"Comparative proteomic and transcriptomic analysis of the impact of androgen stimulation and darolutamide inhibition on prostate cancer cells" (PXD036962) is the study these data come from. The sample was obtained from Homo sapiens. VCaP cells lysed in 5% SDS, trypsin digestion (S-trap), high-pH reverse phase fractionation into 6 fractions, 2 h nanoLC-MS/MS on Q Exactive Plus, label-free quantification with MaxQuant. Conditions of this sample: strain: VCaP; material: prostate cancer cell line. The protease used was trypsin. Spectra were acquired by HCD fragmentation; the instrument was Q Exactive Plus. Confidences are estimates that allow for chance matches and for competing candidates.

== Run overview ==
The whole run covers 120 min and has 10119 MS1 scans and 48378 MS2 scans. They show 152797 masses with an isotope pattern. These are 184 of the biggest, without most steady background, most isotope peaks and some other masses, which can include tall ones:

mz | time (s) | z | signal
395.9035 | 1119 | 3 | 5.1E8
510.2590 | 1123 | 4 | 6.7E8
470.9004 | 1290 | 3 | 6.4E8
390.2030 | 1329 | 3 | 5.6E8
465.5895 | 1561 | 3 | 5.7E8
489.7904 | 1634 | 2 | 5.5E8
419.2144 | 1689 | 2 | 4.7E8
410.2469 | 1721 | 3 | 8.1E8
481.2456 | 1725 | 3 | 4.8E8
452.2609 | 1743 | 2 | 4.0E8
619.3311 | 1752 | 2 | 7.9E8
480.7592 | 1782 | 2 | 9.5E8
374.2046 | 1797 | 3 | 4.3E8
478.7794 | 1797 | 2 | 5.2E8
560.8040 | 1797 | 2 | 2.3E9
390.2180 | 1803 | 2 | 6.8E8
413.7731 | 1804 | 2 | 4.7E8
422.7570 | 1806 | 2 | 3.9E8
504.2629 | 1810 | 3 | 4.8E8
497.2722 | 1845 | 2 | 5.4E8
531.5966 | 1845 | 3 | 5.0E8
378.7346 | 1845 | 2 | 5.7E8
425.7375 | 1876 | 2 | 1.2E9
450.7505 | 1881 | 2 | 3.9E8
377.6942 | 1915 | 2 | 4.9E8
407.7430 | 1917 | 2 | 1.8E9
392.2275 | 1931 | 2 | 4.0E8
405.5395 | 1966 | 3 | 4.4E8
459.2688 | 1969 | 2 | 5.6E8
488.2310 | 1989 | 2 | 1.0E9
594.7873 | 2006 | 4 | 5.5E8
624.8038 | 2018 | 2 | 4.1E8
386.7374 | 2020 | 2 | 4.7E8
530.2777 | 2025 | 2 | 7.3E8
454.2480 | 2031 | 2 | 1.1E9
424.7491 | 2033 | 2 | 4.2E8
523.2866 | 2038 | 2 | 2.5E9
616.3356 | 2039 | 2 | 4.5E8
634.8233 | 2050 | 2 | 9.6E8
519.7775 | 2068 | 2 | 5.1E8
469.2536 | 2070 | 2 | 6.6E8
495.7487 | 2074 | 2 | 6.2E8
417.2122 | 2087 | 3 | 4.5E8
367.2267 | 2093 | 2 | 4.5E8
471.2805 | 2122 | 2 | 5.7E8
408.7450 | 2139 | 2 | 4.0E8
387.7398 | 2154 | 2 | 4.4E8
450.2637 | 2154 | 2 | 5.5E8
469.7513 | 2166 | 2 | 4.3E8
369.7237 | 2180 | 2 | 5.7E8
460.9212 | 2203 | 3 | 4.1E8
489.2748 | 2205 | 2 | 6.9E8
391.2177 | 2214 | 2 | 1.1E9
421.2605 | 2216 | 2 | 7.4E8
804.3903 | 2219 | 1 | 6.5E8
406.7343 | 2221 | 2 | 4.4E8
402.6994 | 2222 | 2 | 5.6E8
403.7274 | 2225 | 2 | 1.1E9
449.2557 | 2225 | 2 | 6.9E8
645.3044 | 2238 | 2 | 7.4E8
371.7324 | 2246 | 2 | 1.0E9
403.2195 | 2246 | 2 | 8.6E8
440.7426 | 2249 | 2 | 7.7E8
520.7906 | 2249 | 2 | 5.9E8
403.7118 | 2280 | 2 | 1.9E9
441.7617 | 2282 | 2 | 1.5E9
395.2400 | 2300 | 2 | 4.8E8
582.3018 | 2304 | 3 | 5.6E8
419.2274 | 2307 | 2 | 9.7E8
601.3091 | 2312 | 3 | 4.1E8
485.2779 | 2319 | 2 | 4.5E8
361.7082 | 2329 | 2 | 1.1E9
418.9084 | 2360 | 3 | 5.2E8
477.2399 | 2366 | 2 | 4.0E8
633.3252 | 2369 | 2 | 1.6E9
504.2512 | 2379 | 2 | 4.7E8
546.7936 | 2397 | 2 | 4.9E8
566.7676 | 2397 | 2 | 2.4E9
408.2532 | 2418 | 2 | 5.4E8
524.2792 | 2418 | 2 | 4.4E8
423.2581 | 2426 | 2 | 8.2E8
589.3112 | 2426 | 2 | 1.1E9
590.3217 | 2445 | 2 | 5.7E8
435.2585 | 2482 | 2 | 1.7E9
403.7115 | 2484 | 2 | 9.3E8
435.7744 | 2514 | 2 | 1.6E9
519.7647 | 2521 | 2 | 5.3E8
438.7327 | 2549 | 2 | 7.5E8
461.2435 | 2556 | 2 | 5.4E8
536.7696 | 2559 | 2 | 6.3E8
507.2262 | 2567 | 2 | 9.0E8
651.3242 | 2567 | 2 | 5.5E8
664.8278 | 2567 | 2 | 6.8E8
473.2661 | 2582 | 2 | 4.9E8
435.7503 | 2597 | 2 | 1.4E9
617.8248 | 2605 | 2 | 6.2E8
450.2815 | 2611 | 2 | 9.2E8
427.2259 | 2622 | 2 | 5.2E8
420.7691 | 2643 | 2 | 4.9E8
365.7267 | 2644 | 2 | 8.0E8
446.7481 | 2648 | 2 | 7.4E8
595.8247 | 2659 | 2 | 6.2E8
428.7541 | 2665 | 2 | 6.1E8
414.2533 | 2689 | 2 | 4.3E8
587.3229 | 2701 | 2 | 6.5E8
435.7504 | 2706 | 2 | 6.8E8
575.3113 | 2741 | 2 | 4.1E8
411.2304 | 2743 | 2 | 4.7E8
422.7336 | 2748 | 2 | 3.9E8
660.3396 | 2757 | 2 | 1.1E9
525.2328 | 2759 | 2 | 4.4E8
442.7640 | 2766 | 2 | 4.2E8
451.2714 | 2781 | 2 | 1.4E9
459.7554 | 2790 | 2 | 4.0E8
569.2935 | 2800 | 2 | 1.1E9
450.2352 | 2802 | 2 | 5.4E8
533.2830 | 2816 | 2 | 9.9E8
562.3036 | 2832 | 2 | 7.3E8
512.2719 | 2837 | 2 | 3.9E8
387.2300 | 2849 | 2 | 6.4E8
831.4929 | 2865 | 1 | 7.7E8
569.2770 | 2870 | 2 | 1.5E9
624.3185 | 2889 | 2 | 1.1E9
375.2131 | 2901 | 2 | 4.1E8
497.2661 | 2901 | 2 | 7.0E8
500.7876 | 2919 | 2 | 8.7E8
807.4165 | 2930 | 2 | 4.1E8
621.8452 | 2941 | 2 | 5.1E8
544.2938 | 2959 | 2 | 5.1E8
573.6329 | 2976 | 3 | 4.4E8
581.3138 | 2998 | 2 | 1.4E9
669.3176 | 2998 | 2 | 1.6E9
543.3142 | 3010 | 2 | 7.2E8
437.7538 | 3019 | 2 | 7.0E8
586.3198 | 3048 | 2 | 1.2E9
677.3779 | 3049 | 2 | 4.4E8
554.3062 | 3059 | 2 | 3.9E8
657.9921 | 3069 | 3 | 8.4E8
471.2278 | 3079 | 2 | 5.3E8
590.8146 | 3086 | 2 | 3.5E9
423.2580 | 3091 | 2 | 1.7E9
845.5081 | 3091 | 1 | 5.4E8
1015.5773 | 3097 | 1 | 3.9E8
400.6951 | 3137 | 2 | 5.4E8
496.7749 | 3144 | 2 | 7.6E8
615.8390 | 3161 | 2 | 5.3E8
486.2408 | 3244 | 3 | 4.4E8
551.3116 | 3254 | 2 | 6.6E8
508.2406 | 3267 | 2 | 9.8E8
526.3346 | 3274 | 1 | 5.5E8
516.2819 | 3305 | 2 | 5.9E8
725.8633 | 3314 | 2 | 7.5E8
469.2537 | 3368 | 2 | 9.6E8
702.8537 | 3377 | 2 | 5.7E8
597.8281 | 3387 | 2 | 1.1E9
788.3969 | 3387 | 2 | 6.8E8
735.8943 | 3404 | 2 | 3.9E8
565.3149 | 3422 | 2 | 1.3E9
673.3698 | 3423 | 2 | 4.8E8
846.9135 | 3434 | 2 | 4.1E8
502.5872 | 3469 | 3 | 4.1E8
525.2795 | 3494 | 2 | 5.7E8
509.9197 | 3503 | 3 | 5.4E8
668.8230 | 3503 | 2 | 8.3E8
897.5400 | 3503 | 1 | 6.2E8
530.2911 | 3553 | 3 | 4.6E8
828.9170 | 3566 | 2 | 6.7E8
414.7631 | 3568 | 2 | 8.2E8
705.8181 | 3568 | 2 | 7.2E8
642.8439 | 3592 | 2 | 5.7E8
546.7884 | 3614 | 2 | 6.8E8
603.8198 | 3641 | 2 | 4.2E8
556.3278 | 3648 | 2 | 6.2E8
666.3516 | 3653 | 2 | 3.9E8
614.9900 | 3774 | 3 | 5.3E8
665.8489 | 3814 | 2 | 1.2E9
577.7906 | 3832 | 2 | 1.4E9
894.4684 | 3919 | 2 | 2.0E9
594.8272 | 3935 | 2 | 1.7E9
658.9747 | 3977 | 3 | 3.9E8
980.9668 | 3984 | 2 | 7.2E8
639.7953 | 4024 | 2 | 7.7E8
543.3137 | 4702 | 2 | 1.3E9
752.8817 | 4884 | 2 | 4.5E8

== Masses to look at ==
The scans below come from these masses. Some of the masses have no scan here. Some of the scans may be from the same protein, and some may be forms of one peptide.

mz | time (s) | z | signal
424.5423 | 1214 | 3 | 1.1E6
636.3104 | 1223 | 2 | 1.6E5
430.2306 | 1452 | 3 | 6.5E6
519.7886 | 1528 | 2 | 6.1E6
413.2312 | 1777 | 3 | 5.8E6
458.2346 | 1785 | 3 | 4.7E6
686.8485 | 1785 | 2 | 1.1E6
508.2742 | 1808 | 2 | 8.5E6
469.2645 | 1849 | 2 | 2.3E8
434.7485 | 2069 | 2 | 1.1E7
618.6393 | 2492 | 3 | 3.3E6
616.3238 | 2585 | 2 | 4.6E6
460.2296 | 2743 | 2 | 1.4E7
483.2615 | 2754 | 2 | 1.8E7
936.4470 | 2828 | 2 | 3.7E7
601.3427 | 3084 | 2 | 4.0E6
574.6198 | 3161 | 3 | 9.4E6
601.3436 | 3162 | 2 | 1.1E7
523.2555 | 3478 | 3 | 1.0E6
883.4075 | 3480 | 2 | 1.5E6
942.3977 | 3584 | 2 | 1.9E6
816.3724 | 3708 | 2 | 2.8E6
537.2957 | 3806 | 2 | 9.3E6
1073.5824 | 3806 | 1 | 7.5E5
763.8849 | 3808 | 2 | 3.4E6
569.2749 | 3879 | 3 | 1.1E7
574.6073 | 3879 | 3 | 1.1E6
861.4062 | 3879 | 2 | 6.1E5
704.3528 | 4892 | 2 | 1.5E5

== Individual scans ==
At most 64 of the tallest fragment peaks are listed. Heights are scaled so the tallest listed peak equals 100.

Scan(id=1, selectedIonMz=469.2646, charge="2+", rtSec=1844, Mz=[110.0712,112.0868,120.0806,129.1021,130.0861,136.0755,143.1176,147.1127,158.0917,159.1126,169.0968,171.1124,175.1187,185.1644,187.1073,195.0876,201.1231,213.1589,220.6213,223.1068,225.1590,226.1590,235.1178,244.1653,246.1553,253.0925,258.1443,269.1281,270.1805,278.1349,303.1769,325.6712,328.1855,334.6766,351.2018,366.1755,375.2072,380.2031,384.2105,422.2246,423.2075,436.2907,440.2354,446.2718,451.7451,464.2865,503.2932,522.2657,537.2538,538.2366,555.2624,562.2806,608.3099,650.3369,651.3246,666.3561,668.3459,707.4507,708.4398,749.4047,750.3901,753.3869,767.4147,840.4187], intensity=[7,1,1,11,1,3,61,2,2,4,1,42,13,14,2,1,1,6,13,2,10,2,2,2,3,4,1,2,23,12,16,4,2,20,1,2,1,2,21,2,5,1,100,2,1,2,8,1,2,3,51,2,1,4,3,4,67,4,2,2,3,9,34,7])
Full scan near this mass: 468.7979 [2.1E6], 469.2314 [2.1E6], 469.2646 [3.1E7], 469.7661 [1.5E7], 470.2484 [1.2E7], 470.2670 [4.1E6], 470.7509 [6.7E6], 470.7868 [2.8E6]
ID: GLVLDHGAR (0.99)
From: T-complex protein 1 subunit zeta (CCT6A, P40227) (or a close relative)
Matched peaks: H immonium = 110.0712, R-NH3 immonium = 112.0868, a2 = 143.1176, y1-NH3 = 158.0917, b2 = 171.1124, y1 = 175.1187, int(LV-CO) = 185.1644, int(HG) = 195.0876, int(LV) = 213.1589, y4++ = 220.6213, y2 = 246.1553, int(DH) = 253.0925, y5-H2O++ = 269.1281, b3 = 270.1805, y5++ = 278.1349, y3 = 303.1769, y6-H2O++ = 325.6712, int(VLD) = 328.1855, y6++ = 334.6766, int(LDH) = 366.1755, y7-H2O++ = 375.2072, y7++ = 384.2105, y4-H2O = 422.2246, y4-NH3 = 423.2075, y4 = 440.2354, y5-H2O = 537.2538, y5-NH3 = 538.2366, y5 = 555.2624, y6-H2O = 650.3369, y6-NH3 = 651.3246, y6 = 668.3459, y7-H2O = 749.4047, y7-NH3 = 750.3901, y7 = 767.4147
Probable second peptide in the scan: VSSYGGTLR, charge 2, m/z 470.25; its peaks: b2 = 187.1073, y4 = 446.2718, y5 = 503.2932, y6 = 666.3561, y7 = 753.3869, y8 = 840.4187

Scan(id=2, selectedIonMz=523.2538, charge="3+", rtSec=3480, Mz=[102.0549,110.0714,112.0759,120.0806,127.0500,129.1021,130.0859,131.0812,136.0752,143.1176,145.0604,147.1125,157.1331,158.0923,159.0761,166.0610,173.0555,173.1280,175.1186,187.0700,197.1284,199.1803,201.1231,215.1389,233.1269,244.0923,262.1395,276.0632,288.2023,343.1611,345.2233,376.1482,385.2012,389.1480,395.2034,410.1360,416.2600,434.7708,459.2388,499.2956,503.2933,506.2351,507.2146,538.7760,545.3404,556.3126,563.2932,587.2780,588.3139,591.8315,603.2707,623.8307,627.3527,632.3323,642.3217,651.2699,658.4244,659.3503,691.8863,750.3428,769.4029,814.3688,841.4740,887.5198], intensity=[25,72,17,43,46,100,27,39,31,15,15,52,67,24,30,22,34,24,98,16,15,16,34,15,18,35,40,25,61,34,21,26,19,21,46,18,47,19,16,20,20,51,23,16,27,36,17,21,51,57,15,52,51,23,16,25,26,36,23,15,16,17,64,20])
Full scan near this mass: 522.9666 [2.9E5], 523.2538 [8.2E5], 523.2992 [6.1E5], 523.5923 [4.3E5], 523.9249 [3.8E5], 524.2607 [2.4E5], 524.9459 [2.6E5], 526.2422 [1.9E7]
ID: unassigned

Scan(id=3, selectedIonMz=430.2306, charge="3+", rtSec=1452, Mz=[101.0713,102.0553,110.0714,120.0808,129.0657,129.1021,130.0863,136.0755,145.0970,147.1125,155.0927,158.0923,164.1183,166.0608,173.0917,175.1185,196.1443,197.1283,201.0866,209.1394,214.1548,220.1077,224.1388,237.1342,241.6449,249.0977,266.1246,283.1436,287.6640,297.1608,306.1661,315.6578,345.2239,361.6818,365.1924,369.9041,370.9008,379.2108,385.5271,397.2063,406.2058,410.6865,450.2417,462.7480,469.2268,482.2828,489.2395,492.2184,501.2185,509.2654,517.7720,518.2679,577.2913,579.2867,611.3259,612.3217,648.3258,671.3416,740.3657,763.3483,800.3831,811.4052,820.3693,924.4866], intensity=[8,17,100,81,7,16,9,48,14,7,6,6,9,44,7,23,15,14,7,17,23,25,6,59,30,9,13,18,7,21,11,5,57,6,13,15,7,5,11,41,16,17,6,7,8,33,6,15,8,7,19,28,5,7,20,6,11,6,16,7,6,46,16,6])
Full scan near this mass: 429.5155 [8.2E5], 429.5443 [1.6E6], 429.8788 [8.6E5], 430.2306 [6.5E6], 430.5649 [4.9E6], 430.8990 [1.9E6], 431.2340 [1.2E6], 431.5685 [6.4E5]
ID: VHQIAEEHGLR (0.99)
From: DNA-binding protein SMUBP-2 (IGHMBP2, P38935)
Matched peaks: Q immonium = 101.0713, E immonium = 102.0553, H immonium = 110.0714, y1-NH3 = 158.0923, int(AE-CO) = 173.0917, y1 = 175.1185, int(AE) = 201.0866, a2 = 209.1394, b2 = 237.1342, y4++ = 241.6449, int(HQ) = 266.1246, y5-H2O++ = 297.1608, y5++ = 306.1661, y3 = 345.2239, y6-H2O++ = 361.6818, b3 = 365.1924, int(HQI) = 379.2108, y10+++ = 397.2063, y7++ = 406.2058, int(HQIA) = 450.2417, y8++ = 462.7480, y4 = 482.2828, y9-H2O++ = 517.7720, y9-NH3++ = 518.2679, y5 = 611.3259, y6 = 740.3657, y7 = 811.4052, y8 = 924.4866

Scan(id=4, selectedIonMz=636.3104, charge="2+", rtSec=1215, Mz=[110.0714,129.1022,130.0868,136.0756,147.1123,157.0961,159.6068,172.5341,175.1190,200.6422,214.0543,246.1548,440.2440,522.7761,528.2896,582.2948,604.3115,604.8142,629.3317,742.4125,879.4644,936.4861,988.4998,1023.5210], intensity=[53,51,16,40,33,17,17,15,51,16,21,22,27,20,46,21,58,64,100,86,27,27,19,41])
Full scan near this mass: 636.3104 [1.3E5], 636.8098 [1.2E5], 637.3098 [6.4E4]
ID: TM[+15.9949]SGHLTGPQAR (0.99)
From: Intersectin-1 (ITSN1, Q15811)
Matched peaks: H immonium = 110.0714, y1 = 175.1190, y2 = 246.1548, y8++ = 440.2440, y5 = 528.2896, prec-CH4SO++ = 604.3115, prec-CH4SO++ iso1 = 604.8142, y6 = 629.3317, y7 = 742.4125, y8 = 879.4644, y9 = 936.4861, y10 = 1023.5210

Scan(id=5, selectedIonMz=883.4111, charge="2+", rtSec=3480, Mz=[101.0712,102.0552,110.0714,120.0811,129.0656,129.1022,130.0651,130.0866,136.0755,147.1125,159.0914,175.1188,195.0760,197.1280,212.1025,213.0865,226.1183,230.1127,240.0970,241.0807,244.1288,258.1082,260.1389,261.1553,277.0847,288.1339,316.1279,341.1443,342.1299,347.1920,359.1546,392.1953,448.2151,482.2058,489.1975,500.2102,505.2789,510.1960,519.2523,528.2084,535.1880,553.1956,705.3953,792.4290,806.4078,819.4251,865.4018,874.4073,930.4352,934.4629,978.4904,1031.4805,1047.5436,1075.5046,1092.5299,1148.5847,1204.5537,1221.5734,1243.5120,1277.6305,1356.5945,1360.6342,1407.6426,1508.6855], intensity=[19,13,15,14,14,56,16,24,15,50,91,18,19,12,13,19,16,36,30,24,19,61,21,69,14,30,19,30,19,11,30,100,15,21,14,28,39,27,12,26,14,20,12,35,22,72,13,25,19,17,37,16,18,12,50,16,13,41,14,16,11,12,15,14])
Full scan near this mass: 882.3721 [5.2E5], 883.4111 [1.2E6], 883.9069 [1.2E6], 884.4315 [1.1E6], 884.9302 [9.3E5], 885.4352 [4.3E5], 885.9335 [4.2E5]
ID: QETWENGESSLIMNK (0.99)
From: Zinc finger and BTB domain-containing protein 10 (ZBTB10, Q96DT7)
Matched peaks: a1 = 101.0712, E immonium = 102.0552, y1-H2O = 129.1022, y1-NH3 = 130.0866, y1 = 147.1125, W immonium = 159.0914, a2 = 230.1127, b2-H2O = 240.0970, b2-NH3 = 241.0807, y2-NH3 = 244.1288, b2 = 258.1082, int(TW-CO) = 260.1389, y2 = 261.1553, int(TW) = 288.1339, int(WE) = 316.1279, b3-H2O = 341.1443, b3-NH3 = 342.1299, b3 = 359.1546, y3 = 392.1953, y4 = 505.2789, b4-NH3 = 528.2084, y6 = 705.3953, y7 = 792.4290, prec-H2O++ = 874.4073, y9 = 978.4904, y10-NH3 = 1075.5046, y10 = 1092.5299, y11-NH3 = 1204.5537, y11 = 1221.5734, b11-H2O = 1243.5120, b12-H2O = 1356.5945, y12 = 1407.6426

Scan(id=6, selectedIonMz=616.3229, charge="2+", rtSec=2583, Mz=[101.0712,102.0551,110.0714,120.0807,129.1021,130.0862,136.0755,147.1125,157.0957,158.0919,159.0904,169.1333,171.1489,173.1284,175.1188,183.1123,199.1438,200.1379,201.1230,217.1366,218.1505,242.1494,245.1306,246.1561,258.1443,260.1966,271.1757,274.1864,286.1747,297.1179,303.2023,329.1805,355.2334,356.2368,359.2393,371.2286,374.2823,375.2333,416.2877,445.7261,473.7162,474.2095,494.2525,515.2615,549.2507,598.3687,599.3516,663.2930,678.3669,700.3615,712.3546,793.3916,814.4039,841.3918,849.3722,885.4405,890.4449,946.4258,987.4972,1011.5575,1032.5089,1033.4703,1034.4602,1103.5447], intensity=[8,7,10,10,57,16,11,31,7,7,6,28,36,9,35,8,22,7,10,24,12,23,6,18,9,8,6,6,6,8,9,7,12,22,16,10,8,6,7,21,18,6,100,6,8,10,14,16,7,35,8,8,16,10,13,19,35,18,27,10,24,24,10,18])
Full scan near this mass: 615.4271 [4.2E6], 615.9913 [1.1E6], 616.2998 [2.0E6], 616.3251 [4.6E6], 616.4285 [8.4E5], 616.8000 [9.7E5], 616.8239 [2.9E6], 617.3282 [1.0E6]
ID: KAFANPEDALR (0.99)
From: Prostaglandin E synthase (PTGES, O14684)
Matched peaks: E immonium = 102.0551, F immonium = 120.0807, y1-NH3 = 158.0919, y1 = 175.1188, b2-NH3 = 183.1123, b2 = 200.1379, y2-NH3 = 271.1757, y3 = 359.2393, b5-NH3 = 515.2615, y6 = 700.3615, y7 = 814.4039, y8 = 885.4405, y9 = 1032.5089, y10 = 1103.5447
Probable second peptide in the scan: VVSPWNSEDAK, charge 2, m/z 616.30; its peaks: y1 = 147.1125, b2 = 199.1438, y2 = 218.1505, b3 = 286.1747, y5 = 549.2507, y6 = 663.2930, y7 = 849.3722, y8 = 946.4258

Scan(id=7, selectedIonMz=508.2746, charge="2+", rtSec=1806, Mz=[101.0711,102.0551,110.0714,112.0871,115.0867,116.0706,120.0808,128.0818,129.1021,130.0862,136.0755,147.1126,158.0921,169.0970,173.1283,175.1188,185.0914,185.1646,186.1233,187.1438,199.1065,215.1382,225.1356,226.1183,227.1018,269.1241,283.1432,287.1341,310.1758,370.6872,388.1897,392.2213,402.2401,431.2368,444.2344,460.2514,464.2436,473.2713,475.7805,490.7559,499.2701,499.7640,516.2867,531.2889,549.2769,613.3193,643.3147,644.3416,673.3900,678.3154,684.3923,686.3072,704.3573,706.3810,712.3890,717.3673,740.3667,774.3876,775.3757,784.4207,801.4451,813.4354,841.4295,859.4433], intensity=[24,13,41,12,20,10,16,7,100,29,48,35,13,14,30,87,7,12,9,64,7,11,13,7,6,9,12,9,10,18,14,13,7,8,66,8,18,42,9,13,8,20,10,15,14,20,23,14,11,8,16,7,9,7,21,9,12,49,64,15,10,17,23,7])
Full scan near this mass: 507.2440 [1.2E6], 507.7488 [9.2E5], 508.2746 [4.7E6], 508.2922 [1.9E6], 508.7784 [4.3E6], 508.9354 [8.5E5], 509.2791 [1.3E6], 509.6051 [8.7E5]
ID: AR[+14.0157]GWAGVER (0.90)
From: UPF0696 protein C11orf68 (C11orf68, Q9H3H3)
Matched peaks: E immonium = 102.0551, R-NH3 immonium = 112.0871, y1-NH3 = 158.0921, y1 = 175.1188, b2-NH3 = 225.1356, y2-NH3 = 287.1341, y4 = 460.2514, y8-NH3++ = 464.2436, prec-H2O++ = 499.2701, prec-NH3++ = 499.7640, y5 = 531.2889, b6 = 613.3193, a7 = 684.3923, b7 = 712.3890, y6 = 717.3673, y7 = 774.3876, a8 = 813.4354, b8 = 841.4295

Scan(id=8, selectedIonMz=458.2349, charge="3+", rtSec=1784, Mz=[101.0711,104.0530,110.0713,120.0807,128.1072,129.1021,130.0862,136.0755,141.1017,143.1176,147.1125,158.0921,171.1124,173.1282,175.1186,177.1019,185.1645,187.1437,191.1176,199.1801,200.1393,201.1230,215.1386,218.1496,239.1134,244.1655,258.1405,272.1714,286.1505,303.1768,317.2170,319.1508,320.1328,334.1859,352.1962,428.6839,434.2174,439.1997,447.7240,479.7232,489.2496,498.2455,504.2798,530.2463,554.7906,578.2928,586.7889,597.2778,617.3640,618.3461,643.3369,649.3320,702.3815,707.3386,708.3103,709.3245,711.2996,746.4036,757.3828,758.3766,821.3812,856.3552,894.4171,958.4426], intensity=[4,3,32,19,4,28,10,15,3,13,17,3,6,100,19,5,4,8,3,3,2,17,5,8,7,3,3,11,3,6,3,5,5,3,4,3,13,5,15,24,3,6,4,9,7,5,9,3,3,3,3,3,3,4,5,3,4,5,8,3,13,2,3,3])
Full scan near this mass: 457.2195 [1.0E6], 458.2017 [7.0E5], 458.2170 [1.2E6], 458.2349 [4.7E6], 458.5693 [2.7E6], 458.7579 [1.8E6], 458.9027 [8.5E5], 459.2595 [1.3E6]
ID: SLLTHNENM[+15.9949]VAK (0.99)
From: Large ribosomal subunit protein uL1 (RPL10A, P62906)
Matched peaks: M immonium = 104.0530, H immonium = 110.0713, y1-H2O = 129.1021, y1-NH3 = 130.0862, int(VA-CO) = 143.1176, y1 = 147.1125, int(VA) = 171.1124, a2 = 173.1282, int(LT-CO) = 187.1437, y2-H2O = 200.1393, b2 = 201.1230, int(LT) = 215.1386, y2 = 218.1496, int(TH) = 239.1134, y3 = 317.2170, int(LTH-H2O) = 334.1859, int(LTH) = 352.1962, y8-CH4SO++ = 447.7240, y8++ = 479.7232, y9-CH4SO++ = 498.2455, y9++ = 530.2463, y10-CH4SO++ = 554.7906, y5 = 578.2928, y10++ = 586.7889, y11++ = 643.3369, b6-NH3 = 649.3320, y6 = 707.3386, y7-CH4SO = 757.3828, y7 = 821.3812, y8 = 958.4426

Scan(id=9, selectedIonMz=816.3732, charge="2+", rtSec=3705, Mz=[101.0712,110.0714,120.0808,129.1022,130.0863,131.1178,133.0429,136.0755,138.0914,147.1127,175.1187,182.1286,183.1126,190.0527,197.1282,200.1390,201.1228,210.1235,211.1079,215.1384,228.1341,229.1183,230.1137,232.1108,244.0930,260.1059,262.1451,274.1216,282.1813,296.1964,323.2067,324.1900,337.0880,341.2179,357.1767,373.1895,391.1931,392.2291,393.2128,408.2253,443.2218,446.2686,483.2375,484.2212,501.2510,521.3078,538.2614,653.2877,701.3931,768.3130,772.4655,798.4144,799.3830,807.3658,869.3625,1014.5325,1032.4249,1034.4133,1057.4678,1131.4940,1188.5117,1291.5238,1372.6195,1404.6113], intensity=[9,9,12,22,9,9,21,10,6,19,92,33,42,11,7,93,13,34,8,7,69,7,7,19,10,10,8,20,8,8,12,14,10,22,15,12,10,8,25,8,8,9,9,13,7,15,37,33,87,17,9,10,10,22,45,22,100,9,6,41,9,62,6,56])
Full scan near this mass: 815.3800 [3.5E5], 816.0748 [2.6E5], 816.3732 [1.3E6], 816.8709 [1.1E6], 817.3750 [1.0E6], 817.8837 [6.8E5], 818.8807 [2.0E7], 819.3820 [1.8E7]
ID: QVIC[+57.0215]VYTDDFTDR (0.99)
From: UPF0696 protein C11orf68 (C11orf68, Q9H3H3)
Matched peaks: a1 = 101.0712, F immonium = 120.0808, C(cam) immonium = 133.0429, Y immonium = 136.0755, y1 = 175.1187, a2 = 200.1390, b2-H2O = 210.1235, b2-NH3 = 211.1079, b2 = 228.1341, int(C[+57.0215]V-CO) = 232.1108, int(C[+57.0215]V) = 260.1059, int(IC[+57.0215]) = 274.1216, b3-H2O = 323.2067, b3-NH3 = 324.1900, b3 = 341.2179, int(VIC[+57.0215]) = 373.1895, y3 = 391.1931, b4-H2O = 483.2375, b4-NH3 = 484.2212, b4 = 501.2510, y4 = 538.2614, y5 = 653.2877, y6 = 768.3130, prec-H2O++ = 807.3658, y7 = 869.3625, y8 = 1032.4249, y9 = 1131.4940, y10 = 1291.5238, y11 = 1404.6113

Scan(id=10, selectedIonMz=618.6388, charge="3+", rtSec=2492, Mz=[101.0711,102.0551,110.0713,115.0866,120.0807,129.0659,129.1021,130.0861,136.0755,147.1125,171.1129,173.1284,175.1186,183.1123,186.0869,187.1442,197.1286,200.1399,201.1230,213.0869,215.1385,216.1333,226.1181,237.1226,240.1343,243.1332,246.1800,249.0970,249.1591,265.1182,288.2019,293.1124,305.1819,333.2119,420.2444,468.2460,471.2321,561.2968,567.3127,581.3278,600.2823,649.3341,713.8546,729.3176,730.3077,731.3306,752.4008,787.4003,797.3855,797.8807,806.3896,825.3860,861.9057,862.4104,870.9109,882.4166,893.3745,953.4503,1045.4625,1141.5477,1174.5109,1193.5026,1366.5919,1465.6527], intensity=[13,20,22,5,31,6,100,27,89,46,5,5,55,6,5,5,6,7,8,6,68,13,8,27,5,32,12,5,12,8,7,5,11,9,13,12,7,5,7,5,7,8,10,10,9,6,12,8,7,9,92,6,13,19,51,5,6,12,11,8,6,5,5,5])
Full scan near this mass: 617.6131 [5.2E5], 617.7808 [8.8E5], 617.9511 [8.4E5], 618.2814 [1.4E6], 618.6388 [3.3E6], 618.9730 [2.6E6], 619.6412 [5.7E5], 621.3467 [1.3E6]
ID: IEGQERPQEGYFSSVK (0.99)
From: Zinc finger protein 82 homolog (ZFP82, Q8N141)
Matched peaks: Q immonium = 101.0711, E immonium = 102.0551, F immonium = 120.0807, y1-H2O = 129.1021, y1-NH3 = 130.0861, Y immonium = 136.0755, y1 = 147.1125, int(GQ) = 186.0869, a2 = 215.1385, int(PQ) = 226.1181, b2 = 243.1332, y2 = 246.1800, y3 = 333.2119, y4 = 420.2444, int(GQER) = 471.2321, y5 = 567.3127, y11++ = 649.3341, y12++ = 713.8546, y7 = 787.4003, y14-H2O++ = 797.3855, y14-NH3++ = 797.8807, y14++ = 806.3896, y15-H2O++ = 861.9057, y15-H2O++ iso1 = 862.4104, y15++ = 870.9109, y10 = 1141.5477

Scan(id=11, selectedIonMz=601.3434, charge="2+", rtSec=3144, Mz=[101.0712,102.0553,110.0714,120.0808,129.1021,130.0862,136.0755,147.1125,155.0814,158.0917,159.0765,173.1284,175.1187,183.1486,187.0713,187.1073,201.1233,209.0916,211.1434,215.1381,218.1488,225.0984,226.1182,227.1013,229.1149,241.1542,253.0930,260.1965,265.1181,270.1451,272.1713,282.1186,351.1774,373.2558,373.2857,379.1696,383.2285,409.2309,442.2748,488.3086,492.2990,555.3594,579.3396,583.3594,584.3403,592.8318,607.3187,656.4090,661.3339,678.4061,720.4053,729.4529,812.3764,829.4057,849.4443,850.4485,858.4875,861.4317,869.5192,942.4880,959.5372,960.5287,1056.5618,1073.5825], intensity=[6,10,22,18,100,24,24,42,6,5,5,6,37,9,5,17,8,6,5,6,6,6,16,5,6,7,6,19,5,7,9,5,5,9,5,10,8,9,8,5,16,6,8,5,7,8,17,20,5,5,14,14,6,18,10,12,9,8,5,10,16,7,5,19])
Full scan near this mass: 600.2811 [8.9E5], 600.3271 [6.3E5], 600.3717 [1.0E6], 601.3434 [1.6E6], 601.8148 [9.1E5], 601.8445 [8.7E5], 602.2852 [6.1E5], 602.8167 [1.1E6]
ID: KNTEGALDLLK (0.99)
From: Transcription elongation factor A protein 3 (TCEA3, O75764)
Matched peaks: E immonium = 102.0553, y1-H2O = 129.1021, y1-NH3 = 130.0862, y1 = 147.1125, b2-NH3 = 226.1182, y2 = 260.1965, y3 = 373.2857, y4 = 488.3086, prec-NH3++ = 592.8318, y7 = 729.4529, b8-NH3 = 812.3764, b8 = 829.4057, y8 = 858.4875, b9 = 942.4880, y9 = 959.5372, y10-NH3 = 1056.5618, y10 = 1073.5825

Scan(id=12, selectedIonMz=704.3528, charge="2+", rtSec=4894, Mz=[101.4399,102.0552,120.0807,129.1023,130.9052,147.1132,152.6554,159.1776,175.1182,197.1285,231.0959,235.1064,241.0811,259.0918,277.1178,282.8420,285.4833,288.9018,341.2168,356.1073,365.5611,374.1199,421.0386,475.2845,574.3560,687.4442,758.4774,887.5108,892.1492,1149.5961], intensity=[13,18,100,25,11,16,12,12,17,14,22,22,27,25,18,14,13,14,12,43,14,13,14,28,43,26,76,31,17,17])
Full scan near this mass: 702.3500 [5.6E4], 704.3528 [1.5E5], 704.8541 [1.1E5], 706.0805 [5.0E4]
ID: EEDFEALVSAAVK (0.99)
From: DNA-binding protein SMUBP-2 (IGHMBP2, P38935)
Matched peaks: a1 = 102.0552, F immonium = 120.0807, y1-H2O = 129.1023, y1 = 147.1132, a2 = 231.0959, b2-H2O = 241.0811, b2 = 259.0918, int(FE) = 277.1178, b3-H2O = 356.1073, b3 = 374.1199, y5 = 475.2845, y6 = 574.3560, y7 = 687.4442, y8 = 758.4774, y9 = 887.5108, y11 = 1149.5961

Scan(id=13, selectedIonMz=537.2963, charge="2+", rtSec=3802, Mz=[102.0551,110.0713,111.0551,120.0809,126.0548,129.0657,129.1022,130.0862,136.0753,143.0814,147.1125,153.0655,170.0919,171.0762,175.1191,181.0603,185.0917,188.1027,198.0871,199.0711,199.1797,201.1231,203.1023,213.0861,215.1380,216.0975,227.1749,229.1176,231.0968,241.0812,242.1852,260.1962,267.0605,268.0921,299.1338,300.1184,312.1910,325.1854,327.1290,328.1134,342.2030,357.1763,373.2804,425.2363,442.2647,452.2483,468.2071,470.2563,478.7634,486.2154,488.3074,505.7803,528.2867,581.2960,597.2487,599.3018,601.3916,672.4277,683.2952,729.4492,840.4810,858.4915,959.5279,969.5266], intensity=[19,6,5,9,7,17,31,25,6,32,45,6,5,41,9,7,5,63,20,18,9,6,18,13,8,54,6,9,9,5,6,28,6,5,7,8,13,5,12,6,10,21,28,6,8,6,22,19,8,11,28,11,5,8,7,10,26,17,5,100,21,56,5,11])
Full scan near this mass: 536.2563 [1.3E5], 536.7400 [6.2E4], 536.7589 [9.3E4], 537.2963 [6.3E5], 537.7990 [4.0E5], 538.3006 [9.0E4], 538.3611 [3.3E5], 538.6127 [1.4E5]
Against scan 11, the neutral mass is about 128.09 Da lighter. Recurring here: scan 11's y1, y2, y3, y4, y7 and y8.
ID: NTEGALDLLK (0.99)
From: Transcription elongation factor A protein 3 (TCEA3, O75764)
Matched peaks: E immonium = 102.0551, int(GA) = 129.0657, y1-H2O = 129.1022, y1-NH3 = 130.0862, y1 = 147.1125, a2 = 188.1027, b2-H2O = 198.0871, b2-NH3 = 199.0711, int(LL-CO) = 199.1797, int(LD-CO) = 201.1231, int(TE-CO) = 203.1023, int(TE-H2O) = 213.0861, b2 = 216.0975, int(LL) = 227.1749, int(LD) = 229.1176, int(TE) = 231.0968, y2-H2O = 242.1852, y2 = 260.1962, b3-H2O = 327.1290, b3-NH3 = 328.1134, int(LDL) = 342.2030, int(GALD) = 357.1763, y3 = 373.2804, y4 = 488.3074, prec-H2O++ = 528.2867, y5 = 601.3916, y6 = 672.4277, b7-H2O = 683.2952, y7 = 729.4492, y8-H2O = 840.4810, y8 = 858.4915

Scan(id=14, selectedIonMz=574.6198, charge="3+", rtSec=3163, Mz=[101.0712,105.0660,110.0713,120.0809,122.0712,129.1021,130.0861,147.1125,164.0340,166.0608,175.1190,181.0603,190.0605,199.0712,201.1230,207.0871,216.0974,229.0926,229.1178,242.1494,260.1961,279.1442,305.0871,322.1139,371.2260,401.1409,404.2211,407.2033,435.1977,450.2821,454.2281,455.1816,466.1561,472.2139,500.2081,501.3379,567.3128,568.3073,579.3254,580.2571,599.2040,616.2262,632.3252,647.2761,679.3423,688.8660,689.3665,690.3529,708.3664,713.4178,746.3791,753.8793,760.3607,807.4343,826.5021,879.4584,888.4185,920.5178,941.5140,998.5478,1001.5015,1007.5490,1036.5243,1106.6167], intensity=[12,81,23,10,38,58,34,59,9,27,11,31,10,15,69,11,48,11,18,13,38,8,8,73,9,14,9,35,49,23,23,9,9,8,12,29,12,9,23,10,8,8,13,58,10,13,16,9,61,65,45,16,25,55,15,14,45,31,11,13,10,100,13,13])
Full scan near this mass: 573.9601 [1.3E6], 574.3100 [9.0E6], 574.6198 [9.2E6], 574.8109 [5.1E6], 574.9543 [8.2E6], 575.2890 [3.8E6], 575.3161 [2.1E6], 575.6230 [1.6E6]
ID: SQGDNNVSLVEEFRK (0.99)
From: Ubiquitin carboxyl-terminal hydrolase 3 (USP3, Q9Y6I4)
Matched peaks: Q immonium = 101.0712, F immonium = 120.0809, y1-H2O = 129.1021, y1-NH3 = 130.0861, y1 = 147.1125, b2-NH3 = 199.0712, b2 = 216.0974, int(GDNN) = 401.1409, y6++ = 404.2211, y3 = 450.2821, y4 = 579.3254, b6-NH3 = 599.2040, b6 = 616.2262, y5-H2O = 690.3529, y5 = 708.3664, y13++ = 753.8793, y6 = 807.4343, y7 = 920.5178, y8 = 1007.5490, y9 = 1106.6167

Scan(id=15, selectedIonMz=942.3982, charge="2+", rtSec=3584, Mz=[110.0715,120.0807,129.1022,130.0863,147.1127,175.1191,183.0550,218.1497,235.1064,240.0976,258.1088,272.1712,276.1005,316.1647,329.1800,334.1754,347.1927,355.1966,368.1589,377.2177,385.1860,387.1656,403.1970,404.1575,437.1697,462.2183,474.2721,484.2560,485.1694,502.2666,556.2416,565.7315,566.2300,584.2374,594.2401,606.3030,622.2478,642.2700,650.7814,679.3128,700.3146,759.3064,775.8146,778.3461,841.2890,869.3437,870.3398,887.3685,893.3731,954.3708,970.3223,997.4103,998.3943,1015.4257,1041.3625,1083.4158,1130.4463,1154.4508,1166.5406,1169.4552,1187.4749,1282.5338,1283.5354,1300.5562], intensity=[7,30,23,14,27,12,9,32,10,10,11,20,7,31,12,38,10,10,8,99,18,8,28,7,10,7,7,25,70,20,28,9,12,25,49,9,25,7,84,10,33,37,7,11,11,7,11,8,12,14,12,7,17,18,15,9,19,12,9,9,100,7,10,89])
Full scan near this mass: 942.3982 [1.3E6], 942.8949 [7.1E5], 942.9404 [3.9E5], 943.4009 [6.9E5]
ID: FSVC[+47.9847]VLGDQQHC[+57.0215]DEAK (0.90)
From: Large ribosomal subunit protein uL1 (RPL10A, P62906)
Matched peaks: H immonium = 110.0715, F immonium = 120.0807, y1-H2O = 129.1022, y1-NH3 = 130.0863, y1 = 147.1127, y2 = 218.1497, b2 = 235.1064, b3-H2O = 316.1647, y3-H2O = 329.1800, b3 = 334.1754, y3 = 347.1927, int(SVC[+47.9847]V) = 437.1697, y4 = 462.2183, b4 = 485.1694, a5 = 556.2416, y9++ = 565.7315, b5-H2O = 566.2300, b5 = 584.2374, y10++ = 594.2401, y5 = 622.2478, y11-NH3++ = 642.2700, y11++ = 650.7814, b6-H2O = 679.3128, y12++ = 700.3146, y6 = 759.3064, y13++ = 775.8146, b15++ = 869.3437, y7-NH3 = 870.3398, y7 = 887.3685, y8-NH3 = 998.3943, y8 = 1015.4257, y9 = 1130.4463, y10-H2O = 1169.4552, y10 = 1187.4749, y11-H2O = 1282.5338, y11-NH3 = 1283.5354, y11 = 1300.5562

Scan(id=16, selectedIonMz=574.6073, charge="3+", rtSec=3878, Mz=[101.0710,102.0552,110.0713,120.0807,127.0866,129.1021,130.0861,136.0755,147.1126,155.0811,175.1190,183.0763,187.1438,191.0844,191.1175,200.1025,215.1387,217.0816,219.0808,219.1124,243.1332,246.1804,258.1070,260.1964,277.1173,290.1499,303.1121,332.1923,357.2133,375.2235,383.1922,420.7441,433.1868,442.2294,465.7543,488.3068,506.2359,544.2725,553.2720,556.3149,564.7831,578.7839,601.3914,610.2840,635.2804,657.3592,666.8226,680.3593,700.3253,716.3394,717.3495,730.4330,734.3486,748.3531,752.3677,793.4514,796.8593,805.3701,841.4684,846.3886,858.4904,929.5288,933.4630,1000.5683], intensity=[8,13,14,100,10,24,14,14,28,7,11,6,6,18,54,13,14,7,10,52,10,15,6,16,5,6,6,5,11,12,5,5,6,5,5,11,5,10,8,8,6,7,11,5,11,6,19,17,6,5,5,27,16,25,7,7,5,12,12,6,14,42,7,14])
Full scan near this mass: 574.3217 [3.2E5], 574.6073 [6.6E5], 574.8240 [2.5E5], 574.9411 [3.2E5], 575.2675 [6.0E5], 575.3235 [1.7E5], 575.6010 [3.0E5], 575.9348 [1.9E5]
ID: M[+15.9949]ASEIEDHIYQELK (0.90)
From: Transcription elongation factor A protein 3 (TCEA3, O75764)
Matched peaks: Q immonium = 101.0710, E immonium = 102.0552, H immonium = 110.0713, y1-H2O = 129.1021, y1-NH3 = 130.0861, Y immonium = 136.0755, y1 = 147.1126, b2-CH4SO = 155.0811, a2 = 191.0844, b2 = 219.0808, y2 = 260.1964, y7++ = 465.7543, prec-CH4SO+++ = 553.2720, y9-H2O++ = 578.7839, y5 = 680.3593, y12++ = 752.3677, y6 = 793.4514
Probable second peptide in the scan: FAAQELIEVK, charge 2, m/z 574.32; its peaks: b2 = 219.1124, y2 = 246.1804, b3 = 290.1499, y3 = 375.2235, y4 = 488.3068, y5 = 601.3914, y6 = 730.4330, y7 = 858.4904, y8 = 929.5288, y9 = 1000.5683

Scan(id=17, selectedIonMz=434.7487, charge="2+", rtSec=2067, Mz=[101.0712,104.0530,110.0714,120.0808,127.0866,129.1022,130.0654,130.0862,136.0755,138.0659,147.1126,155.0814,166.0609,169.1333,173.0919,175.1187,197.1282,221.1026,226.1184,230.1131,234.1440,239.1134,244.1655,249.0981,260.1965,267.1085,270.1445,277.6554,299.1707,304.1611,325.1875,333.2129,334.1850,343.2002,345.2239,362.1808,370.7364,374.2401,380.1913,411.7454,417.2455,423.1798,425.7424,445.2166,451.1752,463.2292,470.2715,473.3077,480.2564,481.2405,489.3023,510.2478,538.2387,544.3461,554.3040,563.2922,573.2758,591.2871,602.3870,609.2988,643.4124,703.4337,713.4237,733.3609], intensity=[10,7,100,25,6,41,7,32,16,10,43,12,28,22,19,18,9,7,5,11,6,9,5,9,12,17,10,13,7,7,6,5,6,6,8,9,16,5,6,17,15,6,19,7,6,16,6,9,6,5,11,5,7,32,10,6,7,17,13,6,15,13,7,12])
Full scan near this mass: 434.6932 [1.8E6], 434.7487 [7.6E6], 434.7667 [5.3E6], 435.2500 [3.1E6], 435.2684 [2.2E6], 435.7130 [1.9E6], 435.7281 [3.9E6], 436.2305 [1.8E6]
ID: [+27.9949]-HTLTQIK (0.85); another sequence or form (0.15)
From: T-complex protein 1 subunit zeta (CCT6A, P40227)
Matched peaks: Q immonium = 101.0712, H immonium = 110.0714, y1-H2O = 129.1022, y1-NH3 = 130.0862, a1 = 138.0659, y1 = 147.1126, b1 = 166.0609, int(TQ) = 230.1131, a2 = 239.1134, b2-H2O = 249.0981, y2 = 260.1965, b2 = 267.1085, b3-H2O = 362.1808, b3 = 380.1913, prec-H2O++ = 425.7424, b4-H2O = 463.2292, b4 = 481.2405, y4 = 489.3023, b5-H2O = 591.2871, y5 = 602.3870, b5 = 609.2988, y6 = 703.4337

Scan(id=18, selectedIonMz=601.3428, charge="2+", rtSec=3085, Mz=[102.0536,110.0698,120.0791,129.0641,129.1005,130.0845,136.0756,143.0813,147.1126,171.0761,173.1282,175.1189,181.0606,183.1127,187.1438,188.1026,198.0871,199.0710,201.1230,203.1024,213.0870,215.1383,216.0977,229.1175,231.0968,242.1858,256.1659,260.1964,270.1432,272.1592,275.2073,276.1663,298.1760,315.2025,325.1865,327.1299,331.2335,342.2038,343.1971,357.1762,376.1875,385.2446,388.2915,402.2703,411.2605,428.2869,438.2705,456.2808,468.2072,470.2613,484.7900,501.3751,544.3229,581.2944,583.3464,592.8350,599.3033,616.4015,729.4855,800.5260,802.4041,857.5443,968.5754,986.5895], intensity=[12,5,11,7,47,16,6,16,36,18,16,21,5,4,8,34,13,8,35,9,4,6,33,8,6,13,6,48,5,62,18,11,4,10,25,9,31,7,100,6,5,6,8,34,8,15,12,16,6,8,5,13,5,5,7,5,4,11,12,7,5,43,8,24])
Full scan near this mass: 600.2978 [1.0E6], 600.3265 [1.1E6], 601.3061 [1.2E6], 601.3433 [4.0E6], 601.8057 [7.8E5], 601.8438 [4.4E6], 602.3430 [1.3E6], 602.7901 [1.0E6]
Relative to scan 13, the neutral mass is about 128.09 Da heavier. The peaks in common include that scan's b2 and y1. Shifted by that mass: that scan's y2 to 388.2915 (y3 here), y3 to 501.3751 (y4 here), y4 to 616.4015 (y5 here), y5 to 729.4855 (y6 here), y6 to 800.5260 (y7 here).
ID: NTEGALDLLKK (0.99)
From: Transcription elongation factor A protein 3 (TCEA3, O75764)
Matched peaks: E immonium = 102.0536, y1-H2O = 129.1005, y1-NH3 = 130.0845, y1 = 147.1126, a2 = 188.1026, b2-H2O = 198.0871, b2-NH3 = 199.0710, b2 = 216.0977, y2 = 275.2073, b3-H2O = 327.1299, int(LDL) = 342.2038, int(GALD) = 357.1762, y3 = 388.2915, y9-H2O++ = 484.7900, y4 = 501.3751, y10++ = 544.3229, prec-NH3++ = 592.8350, y5 = 616.4015, y6 = 729.4855, y7 = 800.5260, y8 = 857.5443, y9-H2O = 968.5754, y9 = 986.5895

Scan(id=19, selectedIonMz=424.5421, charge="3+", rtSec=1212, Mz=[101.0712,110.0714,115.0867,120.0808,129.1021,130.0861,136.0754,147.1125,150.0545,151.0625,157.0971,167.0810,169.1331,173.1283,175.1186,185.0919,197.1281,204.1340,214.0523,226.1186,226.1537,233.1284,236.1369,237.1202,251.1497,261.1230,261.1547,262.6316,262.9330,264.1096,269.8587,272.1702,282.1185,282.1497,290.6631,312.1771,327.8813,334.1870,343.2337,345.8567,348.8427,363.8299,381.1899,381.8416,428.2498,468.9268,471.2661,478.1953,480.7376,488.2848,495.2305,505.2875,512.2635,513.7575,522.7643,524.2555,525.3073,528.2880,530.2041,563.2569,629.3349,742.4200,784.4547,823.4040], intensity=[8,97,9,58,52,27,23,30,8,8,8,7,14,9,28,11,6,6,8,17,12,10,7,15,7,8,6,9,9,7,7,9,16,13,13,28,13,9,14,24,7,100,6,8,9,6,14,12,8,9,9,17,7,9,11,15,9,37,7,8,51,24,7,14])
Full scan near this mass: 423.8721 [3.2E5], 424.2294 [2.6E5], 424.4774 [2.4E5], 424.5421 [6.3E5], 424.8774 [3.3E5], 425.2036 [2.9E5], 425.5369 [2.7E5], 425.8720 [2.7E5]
The same neutral mass as scan 4, in a different charge state and at about the same time. The peaks in common include that scan's y1, y5, y6 and y7.
ID: TM[+15.9949]SGHLTGPQAR (0.99)
From: Intersectin-1 (ITSN1, Q15811)
Matched peaks: Q immonium = 101.0712, H immonium = 110.0714, y1 = 175.1186, b2-CH4SO = 185.0919, y4++ = 236.1369, int(SGH-H2O) = 264.1096, int(SGH) = 282.1185, y4 = 471.2661, y5 = 528.2880, b5 = 530.2041, y6 = 629.3349, y7 = 742.4200

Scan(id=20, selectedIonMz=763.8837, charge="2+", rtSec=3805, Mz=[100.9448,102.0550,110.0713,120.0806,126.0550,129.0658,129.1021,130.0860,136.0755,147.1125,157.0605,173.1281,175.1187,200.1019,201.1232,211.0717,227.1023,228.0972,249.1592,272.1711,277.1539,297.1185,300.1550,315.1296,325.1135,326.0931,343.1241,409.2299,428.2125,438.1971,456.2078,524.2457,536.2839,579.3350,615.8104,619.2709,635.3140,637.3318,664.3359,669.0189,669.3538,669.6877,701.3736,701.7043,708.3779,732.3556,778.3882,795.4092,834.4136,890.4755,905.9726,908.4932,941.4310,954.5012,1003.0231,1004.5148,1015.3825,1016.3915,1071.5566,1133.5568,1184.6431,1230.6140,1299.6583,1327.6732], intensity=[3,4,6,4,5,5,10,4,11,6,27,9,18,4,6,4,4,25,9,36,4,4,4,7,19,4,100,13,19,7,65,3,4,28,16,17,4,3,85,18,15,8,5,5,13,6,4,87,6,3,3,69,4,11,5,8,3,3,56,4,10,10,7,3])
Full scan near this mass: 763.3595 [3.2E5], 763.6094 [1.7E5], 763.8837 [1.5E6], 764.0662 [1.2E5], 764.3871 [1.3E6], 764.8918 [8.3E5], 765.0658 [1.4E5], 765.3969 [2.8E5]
ID: [+27.9949]-QADLYISEGLHPR (0.90)
From: T-complex protein 1 subunit zeta (CCT6A, P40227) (or a close relative)
Matched peaks: E immonium = 102.0550, H immonium = 110.0713, a1 = 129.0658, Y immonium = 136.0755, b1 = 157.0605, int(IS-CO) = 173.1281, y1 = 175.1187, a2 = 200.1019, int(IS) = 201.1232, b2-NH3 = 211.0717, b2 = 228.0972, int(LY-CO) = 249.1592, y2 = 272.1711, int(LY) = 277.1539, int(ADL) = 300.1550, a3 = 315.1296, b3-H2O = 325.1135, b3 = 343.1241, y3 = 409.2299, a4 = 428.2125, b4-H2O = 438.1971, b4 = 456.2078, y9++ = 536.2839, y5 = 579.3350, b5 = 619.2709, y6 = 708.3779, b6 = 732.3556, y7-NH3 = 778.3882, y7 = 795.4092, y8-H2O = 890.4755, y8 = 908.4932, y9 = 1071.5566, y10 = 1184.6431, y11 = 1299.6583

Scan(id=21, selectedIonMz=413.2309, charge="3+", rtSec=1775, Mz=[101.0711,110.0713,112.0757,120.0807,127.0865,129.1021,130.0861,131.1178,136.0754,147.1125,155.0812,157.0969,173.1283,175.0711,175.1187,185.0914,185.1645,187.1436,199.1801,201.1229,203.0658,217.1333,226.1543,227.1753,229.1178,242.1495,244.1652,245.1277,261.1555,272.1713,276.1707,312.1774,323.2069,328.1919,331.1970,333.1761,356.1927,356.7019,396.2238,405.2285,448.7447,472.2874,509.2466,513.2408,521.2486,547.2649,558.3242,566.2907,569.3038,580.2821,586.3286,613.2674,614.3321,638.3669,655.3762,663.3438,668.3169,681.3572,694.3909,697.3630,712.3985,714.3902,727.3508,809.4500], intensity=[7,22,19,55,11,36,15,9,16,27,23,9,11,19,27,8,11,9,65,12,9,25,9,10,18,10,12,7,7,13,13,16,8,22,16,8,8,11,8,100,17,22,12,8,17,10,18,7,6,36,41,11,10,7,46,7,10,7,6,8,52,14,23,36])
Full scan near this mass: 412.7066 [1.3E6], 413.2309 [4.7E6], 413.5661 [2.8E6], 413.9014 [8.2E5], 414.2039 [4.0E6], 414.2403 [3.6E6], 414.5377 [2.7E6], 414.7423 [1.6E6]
ID: LLDSPGPPKGEK (0.99)
From: Transcription elongation factor A protein 3 (TCEA3, O75764)
Matched peaks: y1-H2O = 129.1021, y1-NH3 = 130.0861, y1 = 147.1125, a2 = 199.1801, b2 = 227.1753, int(PPK) = 323.2069, y6++ = 328.1919, y3 = 333.1761, y7++ = 356.7019, y8-H2O++ = 396.2238, y8++ = 405.2285, y9++ = 448.7447, y5 = 558.3242, y6 = 655.3762, y7-H2O = 694.3909, y7 = 712.3985, y8 = 809.4500

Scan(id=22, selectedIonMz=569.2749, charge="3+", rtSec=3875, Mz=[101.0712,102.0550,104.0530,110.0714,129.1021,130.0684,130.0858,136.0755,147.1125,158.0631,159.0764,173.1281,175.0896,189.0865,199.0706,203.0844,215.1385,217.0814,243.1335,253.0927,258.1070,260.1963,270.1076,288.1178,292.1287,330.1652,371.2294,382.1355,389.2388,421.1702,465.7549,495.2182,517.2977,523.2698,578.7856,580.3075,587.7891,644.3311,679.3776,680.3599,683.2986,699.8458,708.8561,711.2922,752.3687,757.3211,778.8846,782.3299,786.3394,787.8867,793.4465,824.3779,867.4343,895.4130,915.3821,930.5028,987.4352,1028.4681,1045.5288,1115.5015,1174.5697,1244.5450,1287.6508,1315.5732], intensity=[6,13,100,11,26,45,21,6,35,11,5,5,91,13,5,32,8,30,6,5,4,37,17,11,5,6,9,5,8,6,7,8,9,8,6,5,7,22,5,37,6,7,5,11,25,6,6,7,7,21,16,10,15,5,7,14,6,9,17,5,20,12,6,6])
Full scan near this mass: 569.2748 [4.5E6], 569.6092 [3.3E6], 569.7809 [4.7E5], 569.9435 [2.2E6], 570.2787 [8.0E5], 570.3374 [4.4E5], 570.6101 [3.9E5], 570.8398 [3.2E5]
Against scan 16, the neutral mass is about 16.00 Da lighter. Shared peaks include that scan's y1, y2, y5, y6, y7++ and y12++. Moved by the same mass: that scan's b2 to 203.0844.
ID: MASEIEDHIYQELK (0.99)
From: Transcription elongation factor A protein 3 (TCEA3, O75764)
Matched peaks: Q immonium = 101.0712, E immonium = 102.0550, M immonium = 104.0530, H immonium = 110.0714, y1-H2O = 129.1021, y1-NH3 = 130.0858, Y immonium = 136.0755, y1 = 147.1125, int(AS) = 159.0764, a2 = 175.0896, int(SE-CO) = 189.0865, int(SE-H2O) = 199.0706, b2 = 203.0844, int(EI-CO) = 215.1385, int(SE) = 217.0814, int(EI) = 243.1335, int(DH) = 253.0927, int(QE) = 258.1070, y2 = 260.1963, int(ASE-H2O) = 270.1076, int(ASE) = 288.1178, int(YQ) = 292.1287, int(SEI) = 330.1652, y3-H2O = 371.2294, int(EDH) = 382.1355, y3 = 389.2388, int(YQE) = 421.1702, y7++ = 465.7549, int(IEDH) = 495.2182, y4 = 517.2977, y8++ = 523.2698, y9-H2O++ = 578.7856, y9++ = 587.7891, y10++ = 644.3311, y5 = 680.3599, y11-H2O++ = 699.8458, y11++ = 708.8561, y12++ = 752.3687, y13-H2O++ = 778.8846, y13++ = 787.8867, y6 = 793.4465, y7 = 930.5028, y8 = 1045.5288, y9 = 1174.5697, y10 = 1287.6508

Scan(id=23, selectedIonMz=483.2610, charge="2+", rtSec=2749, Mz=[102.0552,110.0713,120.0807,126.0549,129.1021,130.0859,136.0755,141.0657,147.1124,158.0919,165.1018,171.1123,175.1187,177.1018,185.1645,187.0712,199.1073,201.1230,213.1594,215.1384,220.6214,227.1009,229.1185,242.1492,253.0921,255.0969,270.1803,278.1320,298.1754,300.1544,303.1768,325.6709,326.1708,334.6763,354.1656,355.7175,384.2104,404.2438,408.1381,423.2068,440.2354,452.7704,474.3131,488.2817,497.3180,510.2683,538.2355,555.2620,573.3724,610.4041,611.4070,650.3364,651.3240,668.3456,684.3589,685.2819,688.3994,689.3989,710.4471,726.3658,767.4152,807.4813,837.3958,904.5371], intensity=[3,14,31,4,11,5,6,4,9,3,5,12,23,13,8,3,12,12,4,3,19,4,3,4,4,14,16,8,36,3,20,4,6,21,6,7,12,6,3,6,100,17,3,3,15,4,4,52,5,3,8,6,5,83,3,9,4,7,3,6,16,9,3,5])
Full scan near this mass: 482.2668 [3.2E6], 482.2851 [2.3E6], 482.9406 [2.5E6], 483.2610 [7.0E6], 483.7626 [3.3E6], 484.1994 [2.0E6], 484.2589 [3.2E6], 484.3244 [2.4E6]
Relative to scan 1, the neutral mass is about 27.99 Da heavier. The peaks in common include that scan's y4, y4++, y5, y5++, y6, y6++, y7 and y7++. Shifted by that mass: that scan's b2 to 199.1073, b3 to 298.1754.
ID: [+27.9949]-GLVLDHGAR (0.90)
From: T-complex protein 1 subunit zeta (CCT6A, P40227) (or a close relative)
Matched peaks: H immonium = 110.0713, y1-NH3 = 158.0919, a2 = 171.1123, y1 = 175.1187, int(LV-CO) = 185.1645, b2 = 199.1073, int(LD-CO) = 201.1230, int(LV) = 213.1594, y4++ = 220.6214, int(LD) = 229.1185, int(DH) = 253.0921, a3 = 270.1803, y5++ = 278.1320, b3 = 298.1754, y3 = 303.1768, y6-H2O++ = 325.6709, y6++ = 334.6763, y7++ = 384.2104, y4-NH3 = 423.2068, y4 = 440.2354, y5-NH3 = 538.2355, y5 = 555.2620, y6-H2O = 650.3364, y6-NH3 = 651.3240, y6 = 668.3456, y7 = 767.4152

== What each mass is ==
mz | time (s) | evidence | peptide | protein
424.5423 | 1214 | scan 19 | TM[+15.9949]SGHLTGPQAR | ITSN1
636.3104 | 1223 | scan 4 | TM[+15.9949]SGHLTGPQAR | ITSN1
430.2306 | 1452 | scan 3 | VHQIAEEHGLR | IGHMBP2
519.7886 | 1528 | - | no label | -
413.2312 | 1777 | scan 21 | LLDSPGPPKGEK | TCEA3
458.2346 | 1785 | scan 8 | SLLTHNENM[+15.9949]VAK | RPL10A
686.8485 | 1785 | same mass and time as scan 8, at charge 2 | SLLTHNENM[+15.9949]VAK | RPL10A
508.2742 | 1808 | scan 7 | AR[+14.0157]GWAGVER | C11orf68
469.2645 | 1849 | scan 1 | GLVLDHGAR | CCT6A (or a close relative)
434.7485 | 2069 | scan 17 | [+27.9949]-HTLTQIK | CCT6A
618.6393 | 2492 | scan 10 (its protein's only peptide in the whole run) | IEGQERPQEGYFSSVK | ZFP82 (rests on one peptide)
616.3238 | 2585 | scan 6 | KAFANPEDALR | PTGES
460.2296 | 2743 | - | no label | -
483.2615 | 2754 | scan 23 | [+27.9949]-GLVLDHGAR | CCT6A (or a close relative)
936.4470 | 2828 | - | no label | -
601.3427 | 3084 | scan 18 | NTEGALDLLKK | TCEA3
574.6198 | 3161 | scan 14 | SQGDNNVSLVEEFRK | USP3
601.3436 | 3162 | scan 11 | KNTEGALDLLK | TCEA3
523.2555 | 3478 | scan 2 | no label | -
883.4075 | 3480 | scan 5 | QETWENGESSLIMNK | ZBTB10
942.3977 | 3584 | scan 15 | FSVC[+47.9847]VLGDQQHC[+57.0215]DEAK | RPL10A
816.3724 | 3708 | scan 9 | QVIC[+57.0215]VYTDDFTDR | C11orf68
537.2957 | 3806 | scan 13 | NTEGALDLLK | TCEA3
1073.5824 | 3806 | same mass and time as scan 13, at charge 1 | NTEGALDLLK | TCEA3
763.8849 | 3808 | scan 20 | [+27.9949]-QADLYISEGLHPR | CCT6A (or a close relative)
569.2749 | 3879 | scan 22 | MASEIEDHIYQELK | TCEA3
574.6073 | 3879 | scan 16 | M[+15.9949]ASEIEDHIYQELK | TCEA3
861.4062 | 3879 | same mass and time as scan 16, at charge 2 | M[+15.9949]ASEIEDHIYQELK | TCEA3
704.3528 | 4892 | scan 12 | EEDFEALVSAAVK | IGHMBP2

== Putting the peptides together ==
- Scans 1, 17, 20 and 23: 3 peptides of T-complex protein 1 subunit zeta (CCT6A, P40227). These scans cover residues 105-117, 209-217 and 382-388 of its 531 residues. 2 of the peptides could also come from a close relative.
- Scans 3 and 12: 2 peptides of DNA-binding protein SMUBP-2 (IGHMBP2, P38935). These scans cover residues 758-768 and 880-892 of its 993 residues.
- Scans 7 and 9: 2 peptides of UPF0696 protein C11orf68 (C11orf68, Q9H3H3). These scans cover residues 28-36 and 211-223 of its 292 residues.
- Scans 8 and 15: 2 peptides of Large ribosomal subunit protein uL1 (RPL10A, P62906). These scans cover residues 63-78 and 136-147 of its 217 residues.
- Scans 11, 13, 16, 18, 21 and 22: 5 peptides of Transcription elongation factor A protein 3 (TCEA3, O75764). These scans cover residues 21-32, 78-89 and 215-228 of its 348 residues.